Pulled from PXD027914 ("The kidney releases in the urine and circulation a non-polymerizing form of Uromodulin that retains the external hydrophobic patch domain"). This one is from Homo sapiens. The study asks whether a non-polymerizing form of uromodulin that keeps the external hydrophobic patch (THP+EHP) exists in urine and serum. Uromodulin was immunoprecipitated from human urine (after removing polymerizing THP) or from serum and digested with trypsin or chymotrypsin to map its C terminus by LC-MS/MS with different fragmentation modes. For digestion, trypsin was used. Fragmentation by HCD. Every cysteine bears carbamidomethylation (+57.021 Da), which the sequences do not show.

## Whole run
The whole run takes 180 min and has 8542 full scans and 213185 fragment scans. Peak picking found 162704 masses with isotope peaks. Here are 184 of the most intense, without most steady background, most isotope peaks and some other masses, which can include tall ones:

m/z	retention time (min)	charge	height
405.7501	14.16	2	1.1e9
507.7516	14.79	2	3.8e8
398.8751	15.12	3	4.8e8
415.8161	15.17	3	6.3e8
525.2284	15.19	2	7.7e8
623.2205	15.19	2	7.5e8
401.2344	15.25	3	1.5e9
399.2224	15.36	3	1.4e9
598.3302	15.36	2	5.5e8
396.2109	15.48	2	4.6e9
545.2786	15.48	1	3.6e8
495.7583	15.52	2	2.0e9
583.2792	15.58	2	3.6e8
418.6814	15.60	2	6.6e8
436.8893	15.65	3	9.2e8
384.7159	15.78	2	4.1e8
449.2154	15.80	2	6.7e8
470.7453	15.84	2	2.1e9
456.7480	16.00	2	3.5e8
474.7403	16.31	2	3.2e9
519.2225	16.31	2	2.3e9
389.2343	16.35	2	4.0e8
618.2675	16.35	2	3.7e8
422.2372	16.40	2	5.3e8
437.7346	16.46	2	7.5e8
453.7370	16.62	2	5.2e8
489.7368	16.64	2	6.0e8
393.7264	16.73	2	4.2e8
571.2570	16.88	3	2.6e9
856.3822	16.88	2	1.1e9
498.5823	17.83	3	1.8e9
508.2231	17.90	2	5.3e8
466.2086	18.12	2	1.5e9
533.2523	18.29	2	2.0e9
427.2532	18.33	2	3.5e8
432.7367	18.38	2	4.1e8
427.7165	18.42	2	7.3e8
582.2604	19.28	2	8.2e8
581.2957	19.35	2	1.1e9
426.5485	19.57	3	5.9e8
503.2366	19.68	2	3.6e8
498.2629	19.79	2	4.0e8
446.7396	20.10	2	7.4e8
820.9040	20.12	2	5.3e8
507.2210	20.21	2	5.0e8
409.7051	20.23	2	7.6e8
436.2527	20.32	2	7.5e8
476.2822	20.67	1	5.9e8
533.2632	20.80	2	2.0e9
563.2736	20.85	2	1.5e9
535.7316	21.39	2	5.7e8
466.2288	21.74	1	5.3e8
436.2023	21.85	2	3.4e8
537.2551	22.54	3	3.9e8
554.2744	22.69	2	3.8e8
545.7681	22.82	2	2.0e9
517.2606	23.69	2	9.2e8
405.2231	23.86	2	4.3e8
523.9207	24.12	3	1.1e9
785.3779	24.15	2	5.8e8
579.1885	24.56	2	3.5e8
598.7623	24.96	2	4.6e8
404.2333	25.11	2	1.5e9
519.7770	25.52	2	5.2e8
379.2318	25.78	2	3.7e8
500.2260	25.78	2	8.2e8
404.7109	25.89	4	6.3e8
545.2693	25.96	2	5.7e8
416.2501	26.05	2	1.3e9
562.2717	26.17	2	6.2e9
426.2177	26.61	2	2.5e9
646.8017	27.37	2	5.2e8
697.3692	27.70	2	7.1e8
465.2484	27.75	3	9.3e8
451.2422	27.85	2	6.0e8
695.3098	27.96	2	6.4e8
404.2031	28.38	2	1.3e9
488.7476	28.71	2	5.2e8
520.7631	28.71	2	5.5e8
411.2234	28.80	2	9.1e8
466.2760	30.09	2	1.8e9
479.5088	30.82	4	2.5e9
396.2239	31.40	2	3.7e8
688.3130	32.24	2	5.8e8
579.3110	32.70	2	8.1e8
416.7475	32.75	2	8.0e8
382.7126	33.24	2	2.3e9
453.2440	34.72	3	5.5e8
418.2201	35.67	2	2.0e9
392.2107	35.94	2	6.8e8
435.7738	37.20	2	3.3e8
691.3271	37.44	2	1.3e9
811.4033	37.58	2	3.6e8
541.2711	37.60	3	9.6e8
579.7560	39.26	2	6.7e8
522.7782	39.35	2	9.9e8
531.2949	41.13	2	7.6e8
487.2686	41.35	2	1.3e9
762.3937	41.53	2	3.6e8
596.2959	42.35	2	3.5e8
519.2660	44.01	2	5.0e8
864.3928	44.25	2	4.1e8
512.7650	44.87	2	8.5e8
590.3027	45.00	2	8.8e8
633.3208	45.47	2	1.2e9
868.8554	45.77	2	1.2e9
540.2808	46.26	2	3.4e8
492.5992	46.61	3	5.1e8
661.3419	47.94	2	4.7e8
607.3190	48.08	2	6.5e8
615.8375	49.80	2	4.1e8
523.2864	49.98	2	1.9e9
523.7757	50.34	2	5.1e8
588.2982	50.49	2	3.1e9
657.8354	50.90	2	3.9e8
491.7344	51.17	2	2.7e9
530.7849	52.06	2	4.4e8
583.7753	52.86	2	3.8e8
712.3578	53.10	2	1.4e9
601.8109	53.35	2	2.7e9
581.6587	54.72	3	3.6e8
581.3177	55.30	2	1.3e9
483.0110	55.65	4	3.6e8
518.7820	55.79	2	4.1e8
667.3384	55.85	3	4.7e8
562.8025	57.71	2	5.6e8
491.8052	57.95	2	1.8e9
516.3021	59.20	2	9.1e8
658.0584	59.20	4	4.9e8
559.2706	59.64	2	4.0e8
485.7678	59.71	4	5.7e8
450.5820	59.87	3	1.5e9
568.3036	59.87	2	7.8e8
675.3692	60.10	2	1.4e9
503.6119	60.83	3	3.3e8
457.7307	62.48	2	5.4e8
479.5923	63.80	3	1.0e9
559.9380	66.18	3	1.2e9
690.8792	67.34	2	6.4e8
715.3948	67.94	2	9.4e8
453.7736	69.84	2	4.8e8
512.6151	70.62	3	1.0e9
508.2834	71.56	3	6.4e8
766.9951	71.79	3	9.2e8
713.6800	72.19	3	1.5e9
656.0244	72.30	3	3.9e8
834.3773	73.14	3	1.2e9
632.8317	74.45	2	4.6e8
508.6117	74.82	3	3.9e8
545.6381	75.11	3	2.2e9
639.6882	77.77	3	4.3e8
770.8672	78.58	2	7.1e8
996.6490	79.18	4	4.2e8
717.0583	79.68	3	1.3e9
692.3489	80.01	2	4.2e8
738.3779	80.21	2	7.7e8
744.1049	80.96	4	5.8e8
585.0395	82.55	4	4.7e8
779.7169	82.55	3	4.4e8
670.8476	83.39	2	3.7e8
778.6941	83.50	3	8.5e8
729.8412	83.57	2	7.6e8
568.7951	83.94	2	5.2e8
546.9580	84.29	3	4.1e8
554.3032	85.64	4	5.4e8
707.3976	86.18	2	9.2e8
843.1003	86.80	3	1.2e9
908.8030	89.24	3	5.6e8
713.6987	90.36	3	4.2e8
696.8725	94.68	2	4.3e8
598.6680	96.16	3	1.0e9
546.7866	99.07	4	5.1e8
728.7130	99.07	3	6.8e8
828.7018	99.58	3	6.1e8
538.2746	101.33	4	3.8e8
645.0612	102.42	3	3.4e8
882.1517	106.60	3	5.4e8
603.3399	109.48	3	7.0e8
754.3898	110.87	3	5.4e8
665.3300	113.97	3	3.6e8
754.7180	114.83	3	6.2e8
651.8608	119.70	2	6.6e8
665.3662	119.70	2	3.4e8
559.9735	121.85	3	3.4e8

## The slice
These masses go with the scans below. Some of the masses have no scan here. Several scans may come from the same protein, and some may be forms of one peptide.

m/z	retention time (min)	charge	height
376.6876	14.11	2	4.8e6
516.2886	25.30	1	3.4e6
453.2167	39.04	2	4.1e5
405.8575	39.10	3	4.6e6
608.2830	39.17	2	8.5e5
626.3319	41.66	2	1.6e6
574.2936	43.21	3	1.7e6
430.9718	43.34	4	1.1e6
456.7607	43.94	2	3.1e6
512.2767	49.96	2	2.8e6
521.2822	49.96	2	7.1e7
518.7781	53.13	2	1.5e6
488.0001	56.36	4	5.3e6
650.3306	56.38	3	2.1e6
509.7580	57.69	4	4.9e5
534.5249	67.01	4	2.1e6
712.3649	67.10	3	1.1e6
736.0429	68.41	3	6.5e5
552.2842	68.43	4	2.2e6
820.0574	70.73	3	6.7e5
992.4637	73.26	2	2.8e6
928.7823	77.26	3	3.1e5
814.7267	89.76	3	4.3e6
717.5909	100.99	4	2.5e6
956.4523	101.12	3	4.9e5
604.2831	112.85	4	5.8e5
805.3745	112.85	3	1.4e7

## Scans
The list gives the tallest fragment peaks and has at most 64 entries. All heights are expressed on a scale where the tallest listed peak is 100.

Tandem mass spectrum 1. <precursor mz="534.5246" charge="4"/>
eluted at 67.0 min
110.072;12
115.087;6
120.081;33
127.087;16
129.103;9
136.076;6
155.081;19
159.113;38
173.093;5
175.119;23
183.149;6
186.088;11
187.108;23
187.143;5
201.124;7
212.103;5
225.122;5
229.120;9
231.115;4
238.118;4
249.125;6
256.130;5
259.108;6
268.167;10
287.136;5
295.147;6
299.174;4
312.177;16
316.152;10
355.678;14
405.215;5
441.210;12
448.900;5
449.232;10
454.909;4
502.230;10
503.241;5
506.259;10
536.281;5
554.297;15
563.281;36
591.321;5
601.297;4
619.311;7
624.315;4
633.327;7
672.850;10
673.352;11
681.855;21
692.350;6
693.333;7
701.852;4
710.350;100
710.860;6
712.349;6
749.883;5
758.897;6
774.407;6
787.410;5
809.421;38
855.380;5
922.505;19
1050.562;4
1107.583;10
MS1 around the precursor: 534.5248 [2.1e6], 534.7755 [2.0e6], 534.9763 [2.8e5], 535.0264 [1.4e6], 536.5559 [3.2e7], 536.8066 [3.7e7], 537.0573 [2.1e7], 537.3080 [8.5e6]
Assigned peaks: immonium H 110.072, immonium F 120.081, int GP-CO 127.087, int GP 155.081, a2 159.113, y1 175.119, int GQ 186.088, b2 187.108, int VE-CO 201.124, int GPG 212.103, y3++ 225.122, int VE 229.120, int PGT-H2O 238.118, int PGT 256.130, b3-H2O 268.167, int TGQ 287.136, y2-NH3 295.147, int GQL 299.174, y2 312.177, int SVE 316.152, y6++ 355.678, y7++ 405.215, int PGTGQ 441.210, y3 449.232, y13+++ 454.909, y4 506.259, y10++ 554.297, y5 563.281, b6-H2O 601.297, b6 619.311, y12-H2O++ 624.315, y12++ 633.327, y13-H2O++ 672.850, y13-NH3++ 673.352, y13++ 681.855, y6-NH3 693.333, y14-NH3++ 701.852, y6 710.350, y15-H2O++ 749.883, y15++ 758.897, y16++ 787.410, y7 809.421, y8 922.505, y9 1050.562, y10 1107.583
Peptide: VSVEFGPGPGTGQLVFGGHHR
Est. probability: 0.99

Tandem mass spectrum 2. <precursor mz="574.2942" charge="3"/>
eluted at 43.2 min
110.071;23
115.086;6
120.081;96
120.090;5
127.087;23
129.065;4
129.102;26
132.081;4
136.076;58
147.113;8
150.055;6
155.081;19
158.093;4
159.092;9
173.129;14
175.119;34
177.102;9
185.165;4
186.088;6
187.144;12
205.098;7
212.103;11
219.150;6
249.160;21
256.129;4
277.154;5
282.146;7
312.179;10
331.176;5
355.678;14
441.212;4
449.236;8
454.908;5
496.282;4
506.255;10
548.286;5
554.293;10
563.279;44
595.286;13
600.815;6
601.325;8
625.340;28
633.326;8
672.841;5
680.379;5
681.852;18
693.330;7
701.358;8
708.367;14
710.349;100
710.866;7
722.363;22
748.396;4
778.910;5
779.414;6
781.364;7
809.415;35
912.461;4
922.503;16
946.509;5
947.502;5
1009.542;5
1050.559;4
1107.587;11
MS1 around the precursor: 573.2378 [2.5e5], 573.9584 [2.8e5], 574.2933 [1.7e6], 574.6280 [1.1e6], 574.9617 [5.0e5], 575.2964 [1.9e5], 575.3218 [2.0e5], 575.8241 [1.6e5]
Compared with scan 1, the neutral mass is about 414.21 Da lighter. The peaks in common include scan 1's y6++, y7, y8, y9, y10, y10++, y12++ and y13++. Moved by the same mass: that scan's b6 to 205.098 (b2 here).
Assigned peaks: immonium H 110.071, immonium F 120.081, int GP-CO 127.087, int GP 155.081, y1-NH3 158.093, y1 175.119, a2 177.102, int GQ 186.088, b2 205.098, int GPG 212.103, int PGT 256.129, y5++ 282.146, y2 312.179, y6++ 355.678, int PGTGQ 441.212, y3 449.236, y4 506.255, y10++ 554.293, y5 563.279, y12++ 633.326, y13-H2O++ 672.841, y13++ 681.852, y6-NH3 693.330, y14-H2O++ 701.358, y6 710.349, b9-H2O 781.364, y7 809.415, b10 912.461, y8 922.503, y9 1050.559, y10 1107.587
Peptide: FGPGPGTGQLVFGGHHR
Est. probability: 0.99

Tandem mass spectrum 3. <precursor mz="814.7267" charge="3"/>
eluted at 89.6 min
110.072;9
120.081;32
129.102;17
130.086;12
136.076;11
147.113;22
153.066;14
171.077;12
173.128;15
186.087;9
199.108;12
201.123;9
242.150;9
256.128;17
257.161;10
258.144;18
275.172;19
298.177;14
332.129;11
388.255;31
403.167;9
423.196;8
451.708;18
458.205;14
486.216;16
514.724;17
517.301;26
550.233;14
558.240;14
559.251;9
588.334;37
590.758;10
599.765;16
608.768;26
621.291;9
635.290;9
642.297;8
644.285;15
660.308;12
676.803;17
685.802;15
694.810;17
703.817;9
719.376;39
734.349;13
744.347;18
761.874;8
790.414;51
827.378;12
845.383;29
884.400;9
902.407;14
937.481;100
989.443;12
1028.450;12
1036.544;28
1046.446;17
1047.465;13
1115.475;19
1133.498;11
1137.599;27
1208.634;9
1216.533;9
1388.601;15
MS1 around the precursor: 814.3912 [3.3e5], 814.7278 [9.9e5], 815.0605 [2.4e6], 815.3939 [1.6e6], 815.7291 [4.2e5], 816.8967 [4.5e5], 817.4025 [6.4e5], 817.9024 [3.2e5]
Assigned peaks: immonium F 120.081, y1-H2O 129.102, y1-NH3 130.086, y1 147.113, int TV-CO 173.128, int GQ 186.087, b2 199.108, int TV 201.123, int LQ 242.150, y2-H2O 257.161, y2-NH3 258.144, y2 275.172, b3 298.177, int MAE 332.129, y3 388.255, int AMAE 403.167, b4 458.205, y4 517.301, b5 559.251, y5 588.334, b6-H2O 642.297, b6 660.308, y6 719.376, y15-H2O++ 761.874, y7 790.414, b8-H2O 827.378, b8 845.383, b9-H2O 884.400, b9 902.407, y8 937.481, b10 989.443, b11-H2O 1028.450, y9 1036.544, b11 1046.446, b12-H2O 1115.475, b12 1133.498, y10 1137.599, y11 1208.634, b13-H2O 1216.533, b15-H2O 1388.601
Peptide: TPVCTTGQGSGSTATVFAMAELQK
Est. probability: 0.98

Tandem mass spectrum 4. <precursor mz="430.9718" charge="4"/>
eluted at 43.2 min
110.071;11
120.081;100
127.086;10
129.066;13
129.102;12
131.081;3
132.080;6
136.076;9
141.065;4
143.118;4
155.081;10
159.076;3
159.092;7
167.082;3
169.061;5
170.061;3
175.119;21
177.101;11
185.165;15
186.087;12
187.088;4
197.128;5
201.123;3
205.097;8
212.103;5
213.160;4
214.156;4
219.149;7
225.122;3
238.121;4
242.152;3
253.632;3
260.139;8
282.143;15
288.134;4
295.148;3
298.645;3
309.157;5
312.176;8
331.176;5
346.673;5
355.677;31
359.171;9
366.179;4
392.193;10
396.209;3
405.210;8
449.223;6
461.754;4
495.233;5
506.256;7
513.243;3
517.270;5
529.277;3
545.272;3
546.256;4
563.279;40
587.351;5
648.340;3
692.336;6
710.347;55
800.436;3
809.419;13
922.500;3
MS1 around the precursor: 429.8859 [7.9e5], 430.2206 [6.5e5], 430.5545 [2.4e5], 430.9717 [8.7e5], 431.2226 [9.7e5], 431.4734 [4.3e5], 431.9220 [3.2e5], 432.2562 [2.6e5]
The same neutral mass as scan 2, at another charge and at about the same time. Shared peaks include scan 2's y2, y4, y5, y5++, y6, y6++, y7 and y8.
Assigned peaks: immonium H 110.071, immonium F 120.081, int GP-CO 127.086, int GT-CO 131.081, int GT-H2O 141.065, int GP 155.081, int GT 159.076, y1 175.119, a2 177.101, int LV-CO 185.165, int GQ 186.087, b2-H2O 187.088, b2 205.097, int GPG 212.103, int LV 213.160, int QL-CO 214.156, y3++ 225.122, int QL 242.152, y4++ 253.632, y5++ 282.143, y2-NH3 295.148, int GPGP 309.157, y2 312.176, a4 331.176, y6++ 355.677, b4 359.171, y7++ 405.210, y8++ 461.754, b6-H2O 495.233, y4 506.256, b6 513.243, y9-NH3++ 517.270, y5-NH3 546.256, y5 563.279, y6 710.347, y7 809.419, y8 922.500
Peptide: FGPGPGTGQLVFGGHHR
Est. probability: 0.99

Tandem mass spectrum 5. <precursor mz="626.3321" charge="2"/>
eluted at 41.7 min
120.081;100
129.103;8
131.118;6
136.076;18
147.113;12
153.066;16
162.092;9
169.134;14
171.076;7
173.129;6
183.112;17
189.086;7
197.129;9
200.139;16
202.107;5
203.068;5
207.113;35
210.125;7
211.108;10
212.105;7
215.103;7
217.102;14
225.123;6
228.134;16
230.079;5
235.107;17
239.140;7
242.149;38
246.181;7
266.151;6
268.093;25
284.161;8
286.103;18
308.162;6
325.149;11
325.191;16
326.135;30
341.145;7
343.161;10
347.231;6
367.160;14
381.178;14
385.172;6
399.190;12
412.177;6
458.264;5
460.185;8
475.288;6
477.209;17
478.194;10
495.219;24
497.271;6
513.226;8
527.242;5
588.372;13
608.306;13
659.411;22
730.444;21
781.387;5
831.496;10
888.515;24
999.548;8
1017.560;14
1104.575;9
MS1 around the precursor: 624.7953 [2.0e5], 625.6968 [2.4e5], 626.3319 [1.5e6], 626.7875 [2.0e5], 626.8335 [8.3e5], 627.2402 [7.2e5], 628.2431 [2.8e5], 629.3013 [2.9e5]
Assigned peaks: immonium F 120.081, y1-H2O 129.103, y1 147.113, a2 207.113, b2 235.107, y2 246.181, y3 347.231, y4-NH3 458.264, y4 475.288, y5 588.372, y6 659.411, y7 730.444, y8 831.496, y9 888.515, y10-H2O 999.548, y10 1017.560, y11 1104.575
Peptide: FSEGTAALQTVK
Est. probability: 0.99

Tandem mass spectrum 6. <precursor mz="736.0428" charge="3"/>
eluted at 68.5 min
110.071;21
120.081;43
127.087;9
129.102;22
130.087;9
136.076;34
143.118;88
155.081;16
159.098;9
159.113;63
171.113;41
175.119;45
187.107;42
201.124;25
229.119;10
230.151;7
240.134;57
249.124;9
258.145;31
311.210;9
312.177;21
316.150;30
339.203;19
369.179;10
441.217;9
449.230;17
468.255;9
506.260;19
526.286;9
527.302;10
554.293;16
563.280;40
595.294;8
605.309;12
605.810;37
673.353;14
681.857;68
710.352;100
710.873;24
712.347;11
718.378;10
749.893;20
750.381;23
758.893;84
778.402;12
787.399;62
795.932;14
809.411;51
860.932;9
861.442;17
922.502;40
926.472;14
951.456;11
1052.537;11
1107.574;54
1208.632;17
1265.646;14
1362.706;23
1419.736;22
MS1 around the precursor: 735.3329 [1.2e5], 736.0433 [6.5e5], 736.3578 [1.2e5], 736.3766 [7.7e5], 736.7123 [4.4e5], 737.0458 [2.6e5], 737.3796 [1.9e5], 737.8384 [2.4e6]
Compared with scan 1, this peptide measures about 71.04 Da heavier. Shared peaks include that scan's y5, y6, y7, y8, y10, y10++, y13++ and y15++. Shifted by that mass: that scan's b2 to 258.145 (b3 here).
Assigned peaks: immonium H 110.071, immonium F 120.081, int GP-CO 127.087, a2 143.118, int GP 155.081, int VS-CO 159.113, b2 171.113, y1 175.119, int VS 187.107, int VE-CO 201.124, int VE 229.119, a3 230.151, b3-H2O 240.134, b3 258.145, y2 312.177, int SVE 316.150, b4-H2O 339.203, y3 449.230, y4 506.260, y10++ 554.293, y5 563.280, y13-NH3++ 673.353, y13++ 681.857, y6 710.352, y15-H2O++ 749.893, y15-NH3++ 750.381, y15++ 758.893, y16-H2O++ 778.402, b8 787.399, y7 809.411, y17++ 860.932, y8 922.502, y10 1107.574, y11 1208.632, y12 1265.646, y13 1362.706, y14 1419.736
Peptide: AVSVEFGPGPGTGQLVFGGHHR
Est. probability: 0.99

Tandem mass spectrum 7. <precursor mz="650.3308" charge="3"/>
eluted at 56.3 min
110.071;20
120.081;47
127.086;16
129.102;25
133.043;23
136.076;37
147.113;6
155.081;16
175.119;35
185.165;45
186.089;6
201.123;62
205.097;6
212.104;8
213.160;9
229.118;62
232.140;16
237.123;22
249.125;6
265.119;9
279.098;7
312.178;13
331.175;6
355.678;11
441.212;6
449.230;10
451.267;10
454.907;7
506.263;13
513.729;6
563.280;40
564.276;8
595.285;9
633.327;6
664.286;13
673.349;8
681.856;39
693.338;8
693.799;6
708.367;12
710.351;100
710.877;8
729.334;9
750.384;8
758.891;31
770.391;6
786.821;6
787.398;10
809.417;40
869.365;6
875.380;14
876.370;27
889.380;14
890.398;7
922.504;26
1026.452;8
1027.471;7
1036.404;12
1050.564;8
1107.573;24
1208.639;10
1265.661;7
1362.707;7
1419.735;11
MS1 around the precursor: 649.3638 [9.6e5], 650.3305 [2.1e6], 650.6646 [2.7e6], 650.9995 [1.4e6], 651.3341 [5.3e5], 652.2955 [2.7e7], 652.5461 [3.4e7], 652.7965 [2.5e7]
Relative to scan 1, the neutral mass is about 186.10 Da lighter. Shared peaks include that scan's y7, y8, y9, y10, y12++, y13++, y15++ and y16++.
Assigned peaks: immonium H 110.071, immonium F 120.081, int GP-CO 127.086, int GP 155.081, y1 175.119, int LV-CO 185.165, int GQ 186.089, a2 201.123, int FG 205.097, int GPG 212.104, int LV 213.160, b2 229.118, y2 312.178, y6++ 355.678, int PGTGQ 441.212, y3 449.230, y4 506.263, y5 563.280, y12++ 633.327, y13-NH3++ 673.349, y13++ 681.856, y6 710.351, y15-NH3++ 750.384, y15++ 758.891, y16++ 787.398, y7 809.417, y8 922.504, b11 1027.471, y9 1050.564, y10 1107.573, y11 1208.639, y12 1265.661, y13 1362.707, y14 1419.735
Peptide: VEFGPGPGTGQLVFGGHHR
Est. probability: 0.99

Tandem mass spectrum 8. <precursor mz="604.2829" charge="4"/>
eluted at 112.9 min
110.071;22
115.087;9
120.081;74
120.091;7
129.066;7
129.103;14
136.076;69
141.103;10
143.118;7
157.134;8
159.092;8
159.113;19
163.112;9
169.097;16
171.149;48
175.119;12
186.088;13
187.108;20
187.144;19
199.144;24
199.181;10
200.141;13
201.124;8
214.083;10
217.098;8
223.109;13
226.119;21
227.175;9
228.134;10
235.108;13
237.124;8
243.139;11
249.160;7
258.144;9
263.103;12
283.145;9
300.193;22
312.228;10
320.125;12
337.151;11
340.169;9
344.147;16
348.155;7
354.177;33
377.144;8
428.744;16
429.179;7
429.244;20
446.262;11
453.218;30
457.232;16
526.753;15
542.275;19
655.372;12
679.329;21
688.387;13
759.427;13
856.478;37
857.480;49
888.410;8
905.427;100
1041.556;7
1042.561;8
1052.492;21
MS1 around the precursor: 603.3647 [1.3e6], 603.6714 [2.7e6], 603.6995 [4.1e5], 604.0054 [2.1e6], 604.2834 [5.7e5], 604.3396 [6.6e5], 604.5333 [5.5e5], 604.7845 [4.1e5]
Assigned peaks: immonium H 110.071, immonium F 120.081, immonium Y 136.076, y1 175.119, a2 235.108, int IGS 258.144, b2 263.103, y5++ 340.169, y7++ 453.218, y8++ 526.753, y4 542.275, y5 679.329, y7-NH3 888.410, y7 905.427, y8 1052.492
Peptide: FN[+0.9840]TTYINIGSSYFPEHGYFR
Est. probability: 0.65
Alternatives: anything else 0.35

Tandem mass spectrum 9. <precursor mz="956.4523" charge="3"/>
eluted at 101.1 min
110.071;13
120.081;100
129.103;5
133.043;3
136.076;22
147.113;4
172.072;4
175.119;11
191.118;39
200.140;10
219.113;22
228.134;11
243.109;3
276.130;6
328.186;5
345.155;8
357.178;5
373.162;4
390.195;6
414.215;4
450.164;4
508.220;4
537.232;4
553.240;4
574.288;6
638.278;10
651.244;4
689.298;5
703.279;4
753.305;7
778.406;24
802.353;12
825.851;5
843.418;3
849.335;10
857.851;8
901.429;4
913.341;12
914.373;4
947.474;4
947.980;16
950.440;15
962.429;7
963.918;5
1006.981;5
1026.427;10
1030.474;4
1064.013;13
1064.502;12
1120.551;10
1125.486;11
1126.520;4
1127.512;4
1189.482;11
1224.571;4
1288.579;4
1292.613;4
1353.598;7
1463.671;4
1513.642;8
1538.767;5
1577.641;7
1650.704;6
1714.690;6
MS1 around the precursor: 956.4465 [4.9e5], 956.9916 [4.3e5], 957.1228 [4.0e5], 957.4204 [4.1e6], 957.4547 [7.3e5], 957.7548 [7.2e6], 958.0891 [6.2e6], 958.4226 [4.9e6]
Assigned peaks: immonium H 110.071, immonium F 120.081, immonium Y 136.076, y1 175.119, int YFPE 537.232, y16++ 950.440, y17++ 1006.981, y18++ 1064.013, y19++ 1120.551
Peptide: FN[+0.9840]TTYINIGSSYFPEHGYFRAPER
Est. probability: 0.35
Alternatives: FNTTYIN[+0.9840]IGSSYFPEHGYFRAPER 0.15; anything else 0.50

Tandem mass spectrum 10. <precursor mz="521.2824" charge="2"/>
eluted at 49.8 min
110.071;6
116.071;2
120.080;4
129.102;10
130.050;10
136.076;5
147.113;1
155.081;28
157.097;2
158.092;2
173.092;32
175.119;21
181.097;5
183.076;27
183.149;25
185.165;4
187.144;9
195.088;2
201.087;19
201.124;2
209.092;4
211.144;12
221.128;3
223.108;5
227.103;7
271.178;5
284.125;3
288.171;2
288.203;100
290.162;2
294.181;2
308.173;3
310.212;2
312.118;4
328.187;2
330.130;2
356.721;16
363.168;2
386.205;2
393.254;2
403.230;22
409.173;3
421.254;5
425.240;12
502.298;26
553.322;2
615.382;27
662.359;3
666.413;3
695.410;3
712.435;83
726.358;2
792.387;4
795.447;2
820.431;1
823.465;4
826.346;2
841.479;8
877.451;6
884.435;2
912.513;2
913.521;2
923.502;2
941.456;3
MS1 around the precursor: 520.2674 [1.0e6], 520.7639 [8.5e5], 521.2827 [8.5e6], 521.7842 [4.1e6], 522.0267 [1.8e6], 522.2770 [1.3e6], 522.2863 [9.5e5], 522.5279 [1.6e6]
Assigned peaks: y1-NH3 158.092, a2 173.092, y1 175.119, b2-H2O 183.076, int PL-CO 183.149, b2 201.087, int EP-H2O 209.092, int PL 211.144, int EP 227.103, y2-NH3 271.178, y2 288.203, int PLV 310.212, b3-H2O 312.118, int LVD 328.187, b3 330.130, y6++ 356.721, y3-NH3 386.205, y3 403.230, b4-H2O 409.173, int PLVD 425.240, y4 502.298, y5 615.382, y6-NH3 695.410, y6 712.435, y7-H2O 823.465, y7 841.479, y8 912.513, y8 isotope 913.521
Peptide: EAEPLVDIR
Est. probability: 0.99

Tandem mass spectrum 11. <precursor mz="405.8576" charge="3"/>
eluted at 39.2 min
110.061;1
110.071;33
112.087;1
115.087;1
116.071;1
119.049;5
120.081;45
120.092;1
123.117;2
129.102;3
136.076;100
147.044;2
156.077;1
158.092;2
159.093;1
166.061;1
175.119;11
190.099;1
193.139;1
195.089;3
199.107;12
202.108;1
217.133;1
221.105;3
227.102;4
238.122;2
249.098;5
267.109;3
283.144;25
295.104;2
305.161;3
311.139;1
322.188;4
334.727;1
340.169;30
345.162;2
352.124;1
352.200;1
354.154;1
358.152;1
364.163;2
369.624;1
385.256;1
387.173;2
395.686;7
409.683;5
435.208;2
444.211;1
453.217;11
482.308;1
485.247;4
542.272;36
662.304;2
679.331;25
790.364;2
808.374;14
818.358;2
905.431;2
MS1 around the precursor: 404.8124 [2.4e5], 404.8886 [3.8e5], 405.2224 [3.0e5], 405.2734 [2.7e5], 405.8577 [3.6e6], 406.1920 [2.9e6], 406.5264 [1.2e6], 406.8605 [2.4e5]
Assigned peaks: immonium H 110.071, immonium R-NH3 112.087, immonium F 120.081, immonium Y 136.076, y1-NH3 158.092, y1 175.119, int HG 195.089, int PE-CO 199.107, int PE 227.102, int EH-H2O 249.098, int EH 267.109, a2 283.144, y2-NH3 305.161, b2 311.139, y2 322.188, y5++ 340.169, int HGY 358.152, int PEH 364.163, y6-H2O++ 395.686, y7-H2O++ 444.211, y7++ 453.217, y3 485.247, y4 542.272, y5-NH3 662.304, y5 679.331, y6-H2O 790.364, y6 808.374, y7 905.431
Peptide: YFPEHGYFR
Est. probability: 0.99

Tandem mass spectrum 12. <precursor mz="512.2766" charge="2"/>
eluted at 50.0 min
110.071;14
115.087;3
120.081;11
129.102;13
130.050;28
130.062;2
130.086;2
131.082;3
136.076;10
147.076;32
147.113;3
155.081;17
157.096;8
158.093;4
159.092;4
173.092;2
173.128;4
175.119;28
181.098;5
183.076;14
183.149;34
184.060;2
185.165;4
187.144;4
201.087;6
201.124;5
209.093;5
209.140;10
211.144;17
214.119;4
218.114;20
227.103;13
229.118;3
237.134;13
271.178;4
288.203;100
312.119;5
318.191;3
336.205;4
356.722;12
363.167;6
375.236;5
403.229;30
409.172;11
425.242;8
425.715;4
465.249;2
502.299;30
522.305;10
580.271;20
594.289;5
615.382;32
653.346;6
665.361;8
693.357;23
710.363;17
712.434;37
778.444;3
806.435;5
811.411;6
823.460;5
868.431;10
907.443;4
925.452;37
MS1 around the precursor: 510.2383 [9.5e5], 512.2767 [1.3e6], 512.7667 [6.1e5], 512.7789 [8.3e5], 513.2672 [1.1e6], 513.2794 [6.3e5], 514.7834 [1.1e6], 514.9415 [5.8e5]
Compared with scan 10, this peptide measures about 18.01 Da lighter. The peaks in common include that scan's b2, y1, y2, y3, y4, y5, y6 and y6++. Moved by the same mass: scan 10's b3 to 312.119, y7 to 823.460.
Assigned peaks: y1-NH3 158.093, a2 173.092, y1 175.119, int E[-18.0106]P-CO 181.098, b2-H2O 183.076, int PL-CO 183.149, b2 201.087, int DI-CO 201.124, int E[-18.0106]P 209.093, int PL 211.144, int DI 229.118, y2-NH3 271.178, y2 288.203, b3 312.119, y6++ 356.722, y3 403.229, b4 409.172, int PLVD 425.242, y4 502.299, y5 615.382, y6 712.434, y7-NH3 806.435, y7 823.460
Peptide: EAE[-18.0106]PLVDIR
Est. probability: 0.90

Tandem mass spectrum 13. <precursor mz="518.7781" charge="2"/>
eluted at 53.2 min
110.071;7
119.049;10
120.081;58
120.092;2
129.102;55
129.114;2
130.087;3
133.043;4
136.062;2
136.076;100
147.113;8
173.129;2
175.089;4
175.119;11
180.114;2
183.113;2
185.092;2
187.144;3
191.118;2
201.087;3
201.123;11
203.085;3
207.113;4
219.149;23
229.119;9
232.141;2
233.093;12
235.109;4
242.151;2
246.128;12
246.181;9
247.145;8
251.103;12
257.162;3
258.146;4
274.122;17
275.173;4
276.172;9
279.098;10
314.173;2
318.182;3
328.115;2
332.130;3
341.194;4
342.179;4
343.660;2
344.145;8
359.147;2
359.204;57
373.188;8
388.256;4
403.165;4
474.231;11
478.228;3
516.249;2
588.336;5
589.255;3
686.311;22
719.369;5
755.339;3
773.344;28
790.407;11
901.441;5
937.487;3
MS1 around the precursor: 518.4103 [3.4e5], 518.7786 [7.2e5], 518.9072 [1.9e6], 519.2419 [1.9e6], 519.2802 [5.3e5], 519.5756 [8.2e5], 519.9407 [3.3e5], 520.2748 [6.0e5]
Against scan 3, this peptide measures about 1405.62 Da lighter. Shared peaks include scan 3's y1, y2, y3, y5, y6, y7 and y8.
Assigned peaks: immonium F 120.081, y1-H2O 129.102, y1-NH3 130.087, y1 147.113, a2 219.149, b2 247.145, y2-H2O 257.162, y2-NH3 258.146, int AMA 274.122, y2 275.173, int AEL 314.173, b3 318.182, int MAE 332.130, y3 388.256, int AMAE 403.165, y5 588.336, y6 719.369, y7 790.407, y8 937.487
Peptide: VFAMAELQK
Est. probability: 0.95

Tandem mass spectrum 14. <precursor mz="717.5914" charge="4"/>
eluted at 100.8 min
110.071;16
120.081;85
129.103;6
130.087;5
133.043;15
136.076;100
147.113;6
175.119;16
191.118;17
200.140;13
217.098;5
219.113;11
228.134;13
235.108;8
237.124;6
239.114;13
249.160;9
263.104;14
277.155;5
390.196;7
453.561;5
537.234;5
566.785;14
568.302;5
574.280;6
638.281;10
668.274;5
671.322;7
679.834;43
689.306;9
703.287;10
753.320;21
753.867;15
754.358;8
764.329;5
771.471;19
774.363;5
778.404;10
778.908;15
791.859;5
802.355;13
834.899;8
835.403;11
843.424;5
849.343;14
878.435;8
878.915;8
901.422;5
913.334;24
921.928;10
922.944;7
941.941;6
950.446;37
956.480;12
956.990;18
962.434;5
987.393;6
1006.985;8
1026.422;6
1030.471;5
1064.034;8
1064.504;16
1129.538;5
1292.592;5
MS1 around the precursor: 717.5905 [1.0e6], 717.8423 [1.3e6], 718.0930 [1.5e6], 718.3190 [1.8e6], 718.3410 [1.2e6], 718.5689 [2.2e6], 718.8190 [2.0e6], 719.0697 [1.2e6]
Assigned peaks: immonium H 110.071, immonium F 120.081, immonium Y 136.076, y1 175.119, int IN-CO 200.140, int IN 228.134, a2 235.108, int YI-CO 249.160, b2 263.104, int YI 277.155, y11+++ 453.561, int YFPE 537.234, y9++ 566.785, y11-NH3++ 671.322, y11++ 679.834, y13++ 834.899, y21+++ 835.403, y15++ 921.928, y16-NH3++ 941.941, y16++ 950.446, y17++ 1006.985
Peptide: FN[+0.9840]TTYINIGSSYFPEHGYFRAPER
Est. probability: 0.75
Alternatives: FNTTYIN[+0.9840]IGSSYFPEHGYFRAPER 0.10

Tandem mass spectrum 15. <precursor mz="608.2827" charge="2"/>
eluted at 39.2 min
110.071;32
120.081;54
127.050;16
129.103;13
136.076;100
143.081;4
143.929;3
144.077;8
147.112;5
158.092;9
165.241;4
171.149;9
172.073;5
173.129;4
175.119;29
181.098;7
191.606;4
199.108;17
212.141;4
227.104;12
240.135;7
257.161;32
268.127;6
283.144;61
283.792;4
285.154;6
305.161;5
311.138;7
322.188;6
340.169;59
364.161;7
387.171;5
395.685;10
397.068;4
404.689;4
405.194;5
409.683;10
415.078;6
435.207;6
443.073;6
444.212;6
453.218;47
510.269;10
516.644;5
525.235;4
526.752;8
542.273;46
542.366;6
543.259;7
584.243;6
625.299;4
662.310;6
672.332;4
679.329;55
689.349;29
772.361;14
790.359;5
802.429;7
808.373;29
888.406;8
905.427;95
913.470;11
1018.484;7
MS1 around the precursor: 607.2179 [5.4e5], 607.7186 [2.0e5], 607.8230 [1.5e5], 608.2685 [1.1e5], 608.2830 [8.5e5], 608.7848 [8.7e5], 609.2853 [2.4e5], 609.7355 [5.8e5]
The same neutral mass as scan 11, in a different charge state and at about the same time. The peaks in common include that scan's y1, y2, y4, y5, y5++, y6, y7 and y7++.
Assigned peaks: immonium H 110.071, immonium F 120.081, immonium Y 136.076, y1-NH3 158.092, y1 175.119, int PE-CO 199.108, int PE 227.104, a2 283.144, y2-NH3 305.161, b2 311.138, y2 322.188, y5++ 340.169, int PEH 364.161, y6-H2O++ 395.685, y6++ 404.689, y7-H2O++ 444.212, y7++ 453.218, y8++ 526.752, y4 542.273, int PEHGY 584.243, y5-NH3 662.310, y5 679.329, y6-H2O 790.359, y6 808.373, y7-NH3 888.406, y7 905.427
Peptide: YFPEHGYFR
Est. probability: 0.99

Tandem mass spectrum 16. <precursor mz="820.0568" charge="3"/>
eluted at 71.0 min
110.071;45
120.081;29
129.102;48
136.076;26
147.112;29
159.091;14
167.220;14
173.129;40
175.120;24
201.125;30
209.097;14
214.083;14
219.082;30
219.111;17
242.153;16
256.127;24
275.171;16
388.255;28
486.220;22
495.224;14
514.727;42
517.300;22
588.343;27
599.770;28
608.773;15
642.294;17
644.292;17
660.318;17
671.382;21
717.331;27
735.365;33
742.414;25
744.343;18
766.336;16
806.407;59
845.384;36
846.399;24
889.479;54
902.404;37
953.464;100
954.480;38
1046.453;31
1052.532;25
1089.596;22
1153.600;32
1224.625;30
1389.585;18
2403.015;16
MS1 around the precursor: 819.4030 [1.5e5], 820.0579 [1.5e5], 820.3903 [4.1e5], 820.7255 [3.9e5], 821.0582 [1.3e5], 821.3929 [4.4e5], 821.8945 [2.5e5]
Compared with scan 3, this peptide measures about 15.99 Da heavier. Shared peaks include that scan's b8, b9, b11, y1, y2, y3, y4 and y5. Shifted by that mass: scan 3's y6 to 735.365, y7 to 806.407, y8 to 953.464, y9 to 1052.532, y10 to 1153.600.
Assigned peaks: immonium F 120.081, y1-H2O 129.102, y1 147.112, int TV-CO 173.129, int TV 201.125, int AM[+15.9949] 219.082, int FA 219.111, y2 275.171, y3 388.255, y4 517.300, y5 588.343, b6-H2O 642.294, b7 717.331, y6 735.365, y7-CH4SO 742.414, y7 806.407, b8 845.384, y8-CH4SO 889.479, b9 902.404, y8 953.464, b11 1046.453, y9 1052.532, y10-CH4SO 1089.596, y10 1153.600, y11 1224.625, b15-NH3 1389.585
Peptide: TPVCTTGQGSGSTATVFAM[+15.9949]AELQK
Est. probability: 0.98

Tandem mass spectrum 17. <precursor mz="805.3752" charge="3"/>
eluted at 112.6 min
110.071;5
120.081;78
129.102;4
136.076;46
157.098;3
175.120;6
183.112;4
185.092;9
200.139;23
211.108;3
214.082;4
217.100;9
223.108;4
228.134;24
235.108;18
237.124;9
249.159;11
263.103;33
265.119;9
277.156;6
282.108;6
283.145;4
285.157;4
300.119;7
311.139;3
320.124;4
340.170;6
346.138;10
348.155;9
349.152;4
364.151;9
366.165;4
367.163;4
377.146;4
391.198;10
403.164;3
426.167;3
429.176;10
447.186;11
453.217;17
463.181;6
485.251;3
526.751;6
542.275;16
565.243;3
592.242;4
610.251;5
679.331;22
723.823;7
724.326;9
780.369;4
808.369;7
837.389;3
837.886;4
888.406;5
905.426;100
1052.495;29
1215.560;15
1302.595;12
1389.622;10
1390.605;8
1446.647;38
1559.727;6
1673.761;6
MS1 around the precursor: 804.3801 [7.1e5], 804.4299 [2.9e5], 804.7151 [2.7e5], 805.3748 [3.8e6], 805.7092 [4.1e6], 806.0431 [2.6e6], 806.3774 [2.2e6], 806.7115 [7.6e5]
Compared with scan 11, this peptide measures about 1198.55 Da heavier. Recurring here: that scan's y1, y3, y4, y5, y5++, y6, y7 and y7++.
Assigned peaks: immonium H 110.071, immonium F 120.081, immonium Y 136.076, y1 175.120, int IN-CO 200.139, int IN 228.134, a2 235.108, int TY-CO 237.124, int YI-CO 249.159, b2 263.103, int TY 265.119, int YI 277.156, int YF-CO 283.145, int NIG 285.157, int YF 311.139, y5++ 340.170, b3-H2O 346.138, int TTY-H2O 348.155, b3 364.151, int TTY 366.165, int YIN 391.198, b4-H2O 447.186, y7++ 453.217, y3 485.251, y8++ 526.751, y4 542.275, b5-H2O 610.251, y5 679.331, y12++ 723.823, b6-NH3 724.326, y13++ 780.369, y6 808.369, y14++ 837.389, y14++ isotope 837.886, y7-NH3 888.406, y7 905.426, y8 1052.495, y9 1215.560, y10 1302.595, y11 1389.622, y12 1446.647, y13 1559.727, y14 1673.761
Peptide: FN[+0.9840]TTYINIGSSYFPEHGYFR
Est. probability: 0.98

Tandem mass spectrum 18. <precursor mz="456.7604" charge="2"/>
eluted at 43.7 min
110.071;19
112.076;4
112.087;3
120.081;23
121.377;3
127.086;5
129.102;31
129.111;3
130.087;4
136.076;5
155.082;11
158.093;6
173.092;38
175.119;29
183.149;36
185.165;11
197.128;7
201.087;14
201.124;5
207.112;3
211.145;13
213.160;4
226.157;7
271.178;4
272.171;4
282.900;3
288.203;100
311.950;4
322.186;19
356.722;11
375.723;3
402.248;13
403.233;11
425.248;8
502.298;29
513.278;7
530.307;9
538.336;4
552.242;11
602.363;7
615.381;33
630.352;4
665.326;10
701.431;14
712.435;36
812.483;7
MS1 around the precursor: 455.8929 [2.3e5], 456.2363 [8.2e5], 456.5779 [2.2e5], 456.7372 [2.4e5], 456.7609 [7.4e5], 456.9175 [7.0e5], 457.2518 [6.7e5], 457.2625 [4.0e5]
Compared with scan 10, the neutral mass is about 129.04 Da lighter. The peaks in common include that scan's y1, y2, y3, y4, y5, y6 and y6++. Moved by the same mass: that scan's b3 to 201.087 (b2 here).
Assigned peaks: immonium R-NH3 112.087, y1-NH3 158.093, a2 173.092, y1 175.119, int PL-CO 183.149, int LV-CO 185.165, b2 201.087, int PL 211.145, int LV 213.160, y2-NH3 271.178, y2 288.203, y6++ 356.722, y3 403.233, y4 502.298, y5 615.381, y6 712.435
Peptide: AEPLVDIR
Est. probability: 0.99

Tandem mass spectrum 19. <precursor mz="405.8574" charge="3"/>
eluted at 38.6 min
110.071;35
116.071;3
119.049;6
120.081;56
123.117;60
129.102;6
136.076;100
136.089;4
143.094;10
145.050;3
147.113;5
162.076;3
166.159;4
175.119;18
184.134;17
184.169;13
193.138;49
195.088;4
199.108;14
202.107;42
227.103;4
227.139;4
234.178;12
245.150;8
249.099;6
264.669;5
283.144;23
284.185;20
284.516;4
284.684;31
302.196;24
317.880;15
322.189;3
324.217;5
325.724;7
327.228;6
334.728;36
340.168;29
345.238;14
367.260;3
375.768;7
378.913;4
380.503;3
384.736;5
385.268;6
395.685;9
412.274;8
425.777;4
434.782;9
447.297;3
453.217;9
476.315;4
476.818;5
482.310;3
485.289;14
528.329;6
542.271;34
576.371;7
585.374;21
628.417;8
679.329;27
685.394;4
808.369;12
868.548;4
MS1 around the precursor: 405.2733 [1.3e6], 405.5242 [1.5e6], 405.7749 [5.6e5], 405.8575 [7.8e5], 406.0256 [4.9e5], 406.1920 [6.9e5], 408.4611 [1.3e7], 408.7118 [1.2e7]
The same neutral mass as scan 15, in a different charge state. The peaks in common include scan 15's y1, y2, y4, y5, y5++, y6 and y7++.
Assigned peaks: immonium H 110.071, immonium F 120.081, immonium Y 136.076, y1 175.119, a2 283.144, y2 322.189, y5++ 340.168, y6-H2O++ 395.685, y7++ 453.217, y4 542.271, y5 679.329, y6 808.369
Peptide: YFPEHGYFR
Est. probability: 0.99

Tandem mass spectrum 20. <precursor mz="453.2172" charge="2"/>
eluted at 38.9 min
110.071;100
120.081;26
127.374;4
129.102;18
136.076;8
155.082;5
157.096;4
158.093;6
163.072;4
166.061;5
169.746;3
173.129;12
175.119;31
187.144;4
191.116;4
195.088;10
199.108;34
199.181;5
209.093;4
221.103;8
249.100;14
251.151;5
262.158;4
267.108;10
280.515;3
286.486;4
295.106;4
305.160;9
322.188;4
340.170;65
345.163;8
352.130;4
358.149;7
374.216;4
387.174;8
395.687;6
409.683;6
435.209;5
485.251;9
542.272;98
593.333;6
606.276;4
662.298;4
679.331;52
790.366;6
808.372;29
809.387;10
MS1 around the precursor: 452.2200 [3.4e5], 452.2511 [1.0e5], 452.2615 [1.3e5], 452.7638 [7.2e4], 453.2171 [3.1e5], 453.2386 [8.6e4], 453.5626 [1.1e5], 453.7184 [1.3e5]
Compared with scan 19, the neutral mass is about 310.13 Da lighter. Recurring here: that scan's y1, y2, y4, y5, y5++ and y6.
Assigned peaks: immonium H 110.071, immonium F 120.081, immonium Y 136.076, y1-NH3 158.093, y1 175.119, int HG 195.088, a2 199.108, b2-H2O 209.093, int EH-H2O 249.100, int EH 267.108, y2-NH3 305.160, y2 322.188, y5++ 340.170, int HGY 358.149, y6-H2O++ 395.687, y3 485.251, y4 542.272, y5 679.331, y6-H2O 790.366, y6 808.372
Peptide: PEHGYFR
Est. probability: 0.99

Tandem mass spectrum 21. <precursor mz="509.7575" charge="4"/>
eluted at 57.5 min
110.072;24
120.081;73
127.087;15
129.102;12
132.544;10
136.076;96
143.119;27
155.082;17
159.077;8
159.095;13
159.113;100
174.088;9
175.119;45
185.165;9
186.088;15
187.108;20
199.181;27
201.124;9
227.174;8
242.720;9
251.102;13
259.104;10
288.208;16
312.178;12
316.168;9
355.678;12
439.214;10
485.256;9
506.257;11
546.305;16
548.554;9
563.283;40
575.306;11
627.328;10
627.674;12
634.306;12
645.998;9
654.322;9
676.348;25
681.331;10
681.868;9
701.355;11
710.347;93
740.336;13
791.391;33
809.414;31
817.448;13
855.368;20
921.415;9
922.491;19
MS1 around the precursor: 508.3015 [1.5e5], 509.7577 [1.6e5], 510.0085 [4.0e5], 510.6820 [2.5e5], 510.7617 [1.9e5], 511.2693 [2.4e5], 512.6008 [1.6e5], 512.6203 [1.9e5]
Relative to scan 7, the neutral mass is about 87.03 Da heavier. Shared peaks include that scan's y1, y2, y4, y5, y6, y6++, y7 and y8.
Assigned peaks: immonium H 110.072, immonium F 120.081, int GP-CO 127.087, int GP 155.082, int GT 159.077, a2 159.113, y1 175.119, int GQ 186.088, b2 187.108, y2 312.178, y6++ 355.678, y4 506.257, y5 563.283, y14-H2O++ 701.355, y6 710.347, y7 809.414, y8 922.491
Peptide: SVEFGPGPGTGQLVFGGHHR
Est. probability: 0.90

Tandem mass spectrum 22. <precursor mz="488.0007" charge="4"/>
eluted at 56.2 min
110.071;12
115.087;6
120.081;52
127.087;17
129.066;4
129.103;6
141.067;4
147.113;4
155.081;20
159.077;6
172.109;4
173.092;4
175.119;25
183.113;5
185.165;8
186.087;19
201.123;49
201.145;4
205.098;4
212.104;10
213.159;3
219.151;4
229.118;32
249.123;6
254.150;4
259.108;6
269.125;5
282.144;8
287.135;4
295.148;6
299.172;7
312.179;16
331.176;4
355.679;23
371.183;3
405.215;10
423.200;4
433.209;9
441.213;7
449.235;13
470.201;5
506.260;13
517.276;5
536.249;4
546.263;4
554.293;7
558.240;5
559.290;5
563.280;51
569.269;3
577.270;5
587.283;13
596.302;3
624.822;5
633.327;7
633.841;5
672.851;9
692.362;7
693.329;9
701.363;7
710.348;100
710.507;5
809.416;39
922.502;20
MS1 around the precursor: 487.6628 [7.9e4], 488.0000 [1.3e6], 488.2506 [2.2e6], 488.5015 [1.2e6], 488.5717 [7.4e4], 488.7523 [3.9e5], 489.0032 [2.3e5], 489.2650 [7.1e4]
The same neutral mass as scan 7, in a different charge state and at about the same time. The peaks in common include scan 7's y3, y4, y5, y6, y6++, y7, y8 and y12++.
Assigned peaks: immonium H 110.071, immonium F 120.081, int GP-CO 127.087, int GT-H2O 141.067, int GP 155.081, int GT 159.077, y1 175.119, int LV-CO 185.165, int GQ 186.087, a2 201.123, int FG 205.098, int GPG 212.104, int LV 213.159, b2 229.118, int TGQ-H2O 269.125, y5++ 282.144, int TGQ 287.135, y2-NH3 295.148, int GQL 299.172, y2 312.179, y6++ 355.679, y7++ 405.215, b4 433.209, int PGTGQ 441.213, y3 449.235, y4 506.260, y9-NH3++ 517.276, y10++ 554.293, a6 559.290, y5 563.280, b6-H2O 569.269, b6 587.283, y11-NH3++ 596.302, y12-NH3++ 624.822, y12++ 633.327, y13-H2O++ 672.851, y6-NH3 693.329, y14-H2O++ 701.363, y6 710.348, y7 809.416, y8 922.502
Peptide: VEFGPGPGTGQLVFGGHHR
Est. probability: 0.99

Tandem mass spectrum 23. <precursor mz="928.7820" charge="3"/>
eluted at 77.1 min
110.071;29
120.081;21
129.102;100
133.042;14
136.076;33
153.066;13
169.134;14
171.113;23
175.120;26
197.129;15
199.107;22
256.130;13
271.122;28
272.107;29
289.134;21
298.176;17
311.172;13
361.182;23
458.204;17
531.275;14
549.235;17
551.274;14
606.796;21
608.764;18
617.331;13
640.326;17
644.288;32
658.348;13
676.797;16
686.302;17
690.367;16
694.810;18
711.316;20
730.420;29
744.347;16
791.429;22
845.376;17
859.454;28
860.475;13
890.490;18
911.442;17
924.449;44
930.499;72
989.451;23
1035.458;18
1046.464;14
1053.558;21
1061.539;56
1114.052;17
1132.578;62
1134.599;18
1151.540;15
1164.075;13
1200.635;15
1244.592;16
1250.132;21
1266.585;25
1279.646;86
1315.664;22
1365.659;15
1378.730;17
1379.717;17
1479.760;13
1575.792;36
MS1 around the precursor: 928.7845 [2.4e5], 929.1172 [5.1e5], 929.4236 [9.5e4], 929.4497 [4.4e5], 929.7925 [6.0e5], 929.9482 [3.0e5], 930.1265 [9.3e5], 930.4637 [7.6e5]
Compared with scan 3, this peptide measures about 342.17 Da heavier. Recurring here: scan 3's b2, b3, b4, b8 and b11. Moved by the same mass: scan 3's y2 to 617.331 (y5 here), y3 to 730.420 (y6 here), y4 to 859.454 (y7 here), y5 to 930.499 (y8 here), y6 to 1061.539 (y9 here).
Assigned peaks: immonium F 120.081, immonium C(cam) 133.042, int PV-CO 169.134, a2 171.113, y1 175.120, int PV 197.129, b2 199.107, b3 298.176, y3 361.182, b4 458.204, y9++ 531.275, y5 617.331, y11++ 640.326, y6 730.420, b8 845.376, y7 859.454, y8 930.499, b11 1046.464, y9 1061.539, y10 1132.578, y23++ 1164.075, y11 1279.646, y12 1378.730, y13 1479.760
Peptide: TPVCTTGQGSGSTATVFAMAELQKGER
Est. probability: 0.99

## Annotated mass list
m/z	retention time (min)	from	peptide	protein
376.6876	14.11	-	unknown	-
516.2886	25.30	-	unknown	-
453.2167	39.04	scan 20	PEHGYFR	MMRN2
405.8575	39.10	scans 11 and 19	YFPEHGYFR	MMRN2
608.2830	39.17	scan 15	YFPEHGYFR	MMRN2
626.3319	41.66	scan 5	FSEGTAALQTVK	MMRN2
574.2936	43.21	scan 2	FGPGPGTGQLVFGGHHR	MMRN2
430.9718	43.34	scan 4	FGPGPGTGQLVFGGHHR	MMRN2
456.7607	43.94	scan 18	AEPLVDIR	MMRN2
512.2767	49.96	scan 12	EAE[-18.0106]PLVDIR	MMRN2
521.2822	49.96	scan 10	EAEPLVDIR	MMRN2
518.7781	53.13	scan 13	VFAMAELQK	MMRN2
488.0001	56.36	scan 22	VEFGPGPGTGQLVFGGHHR	MMRN2
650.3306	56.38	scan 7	VEFGPGPGTGQLVFGGHHR	MMRN2
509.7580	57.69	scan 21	SVEFGPGPGTGQLVFGGHHR	MMRN2
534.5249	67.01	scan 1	VSVEFGPGPGTGQLVFGGHHR	MMRN2
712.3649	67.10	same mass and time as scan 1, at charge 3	VSVEFGPGPGTGQLVFGGHHR	MMRN2
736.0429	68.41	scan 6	AVSVEFGPGPGTGQLVFGGHHR	MMRN2
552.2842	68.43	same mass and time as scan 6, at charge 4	AVSVEFGPGPGTGQLVFGGHHR	MMRN2
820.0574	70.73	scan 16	TPVCTTGQGSGSTATVFAM[+15.9949]AELQK	MMRN2
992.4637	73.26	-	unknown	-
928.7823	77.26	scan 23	TPVCTTGQGSGSTATVFAMAELQKGER	MMRN2
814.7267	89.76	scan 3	TPVCTTGQGSGSTATVFAMAELQK	MMRN2
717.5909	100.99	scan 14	FN[+0.9840]TTYINIGSSYFPEHGYFRAPER (site uncertain)	MMRN2
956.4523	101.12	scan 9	FN[+0.9840]TTYINIGSSYFPEHGYFRAPER (only a guess)	MMRN2, if the peptide is right
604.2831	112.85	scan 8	FN[+0.9840]TTYINIGSSYFPEHGYFR (uncertain)	MMRN2, if the peptide is right
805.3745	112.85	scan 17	FN[+0.9840]TTYINIGSSYFPEHGYFR	MMRN2

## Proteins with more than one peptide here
- Scans 1, 2, 3, 4, 5, 6, 7, 10, 11, 12, 13, 14, 15, 16, 17, 18, 19, 20, 21, 22 and 23: 15 peptides of Multimerin-2 (MMRN2, Q9H8L6). These scans cover residues 798-806, 832-867 and 873-921 of its 949 residues. Scans 8 and 9 may belong here too.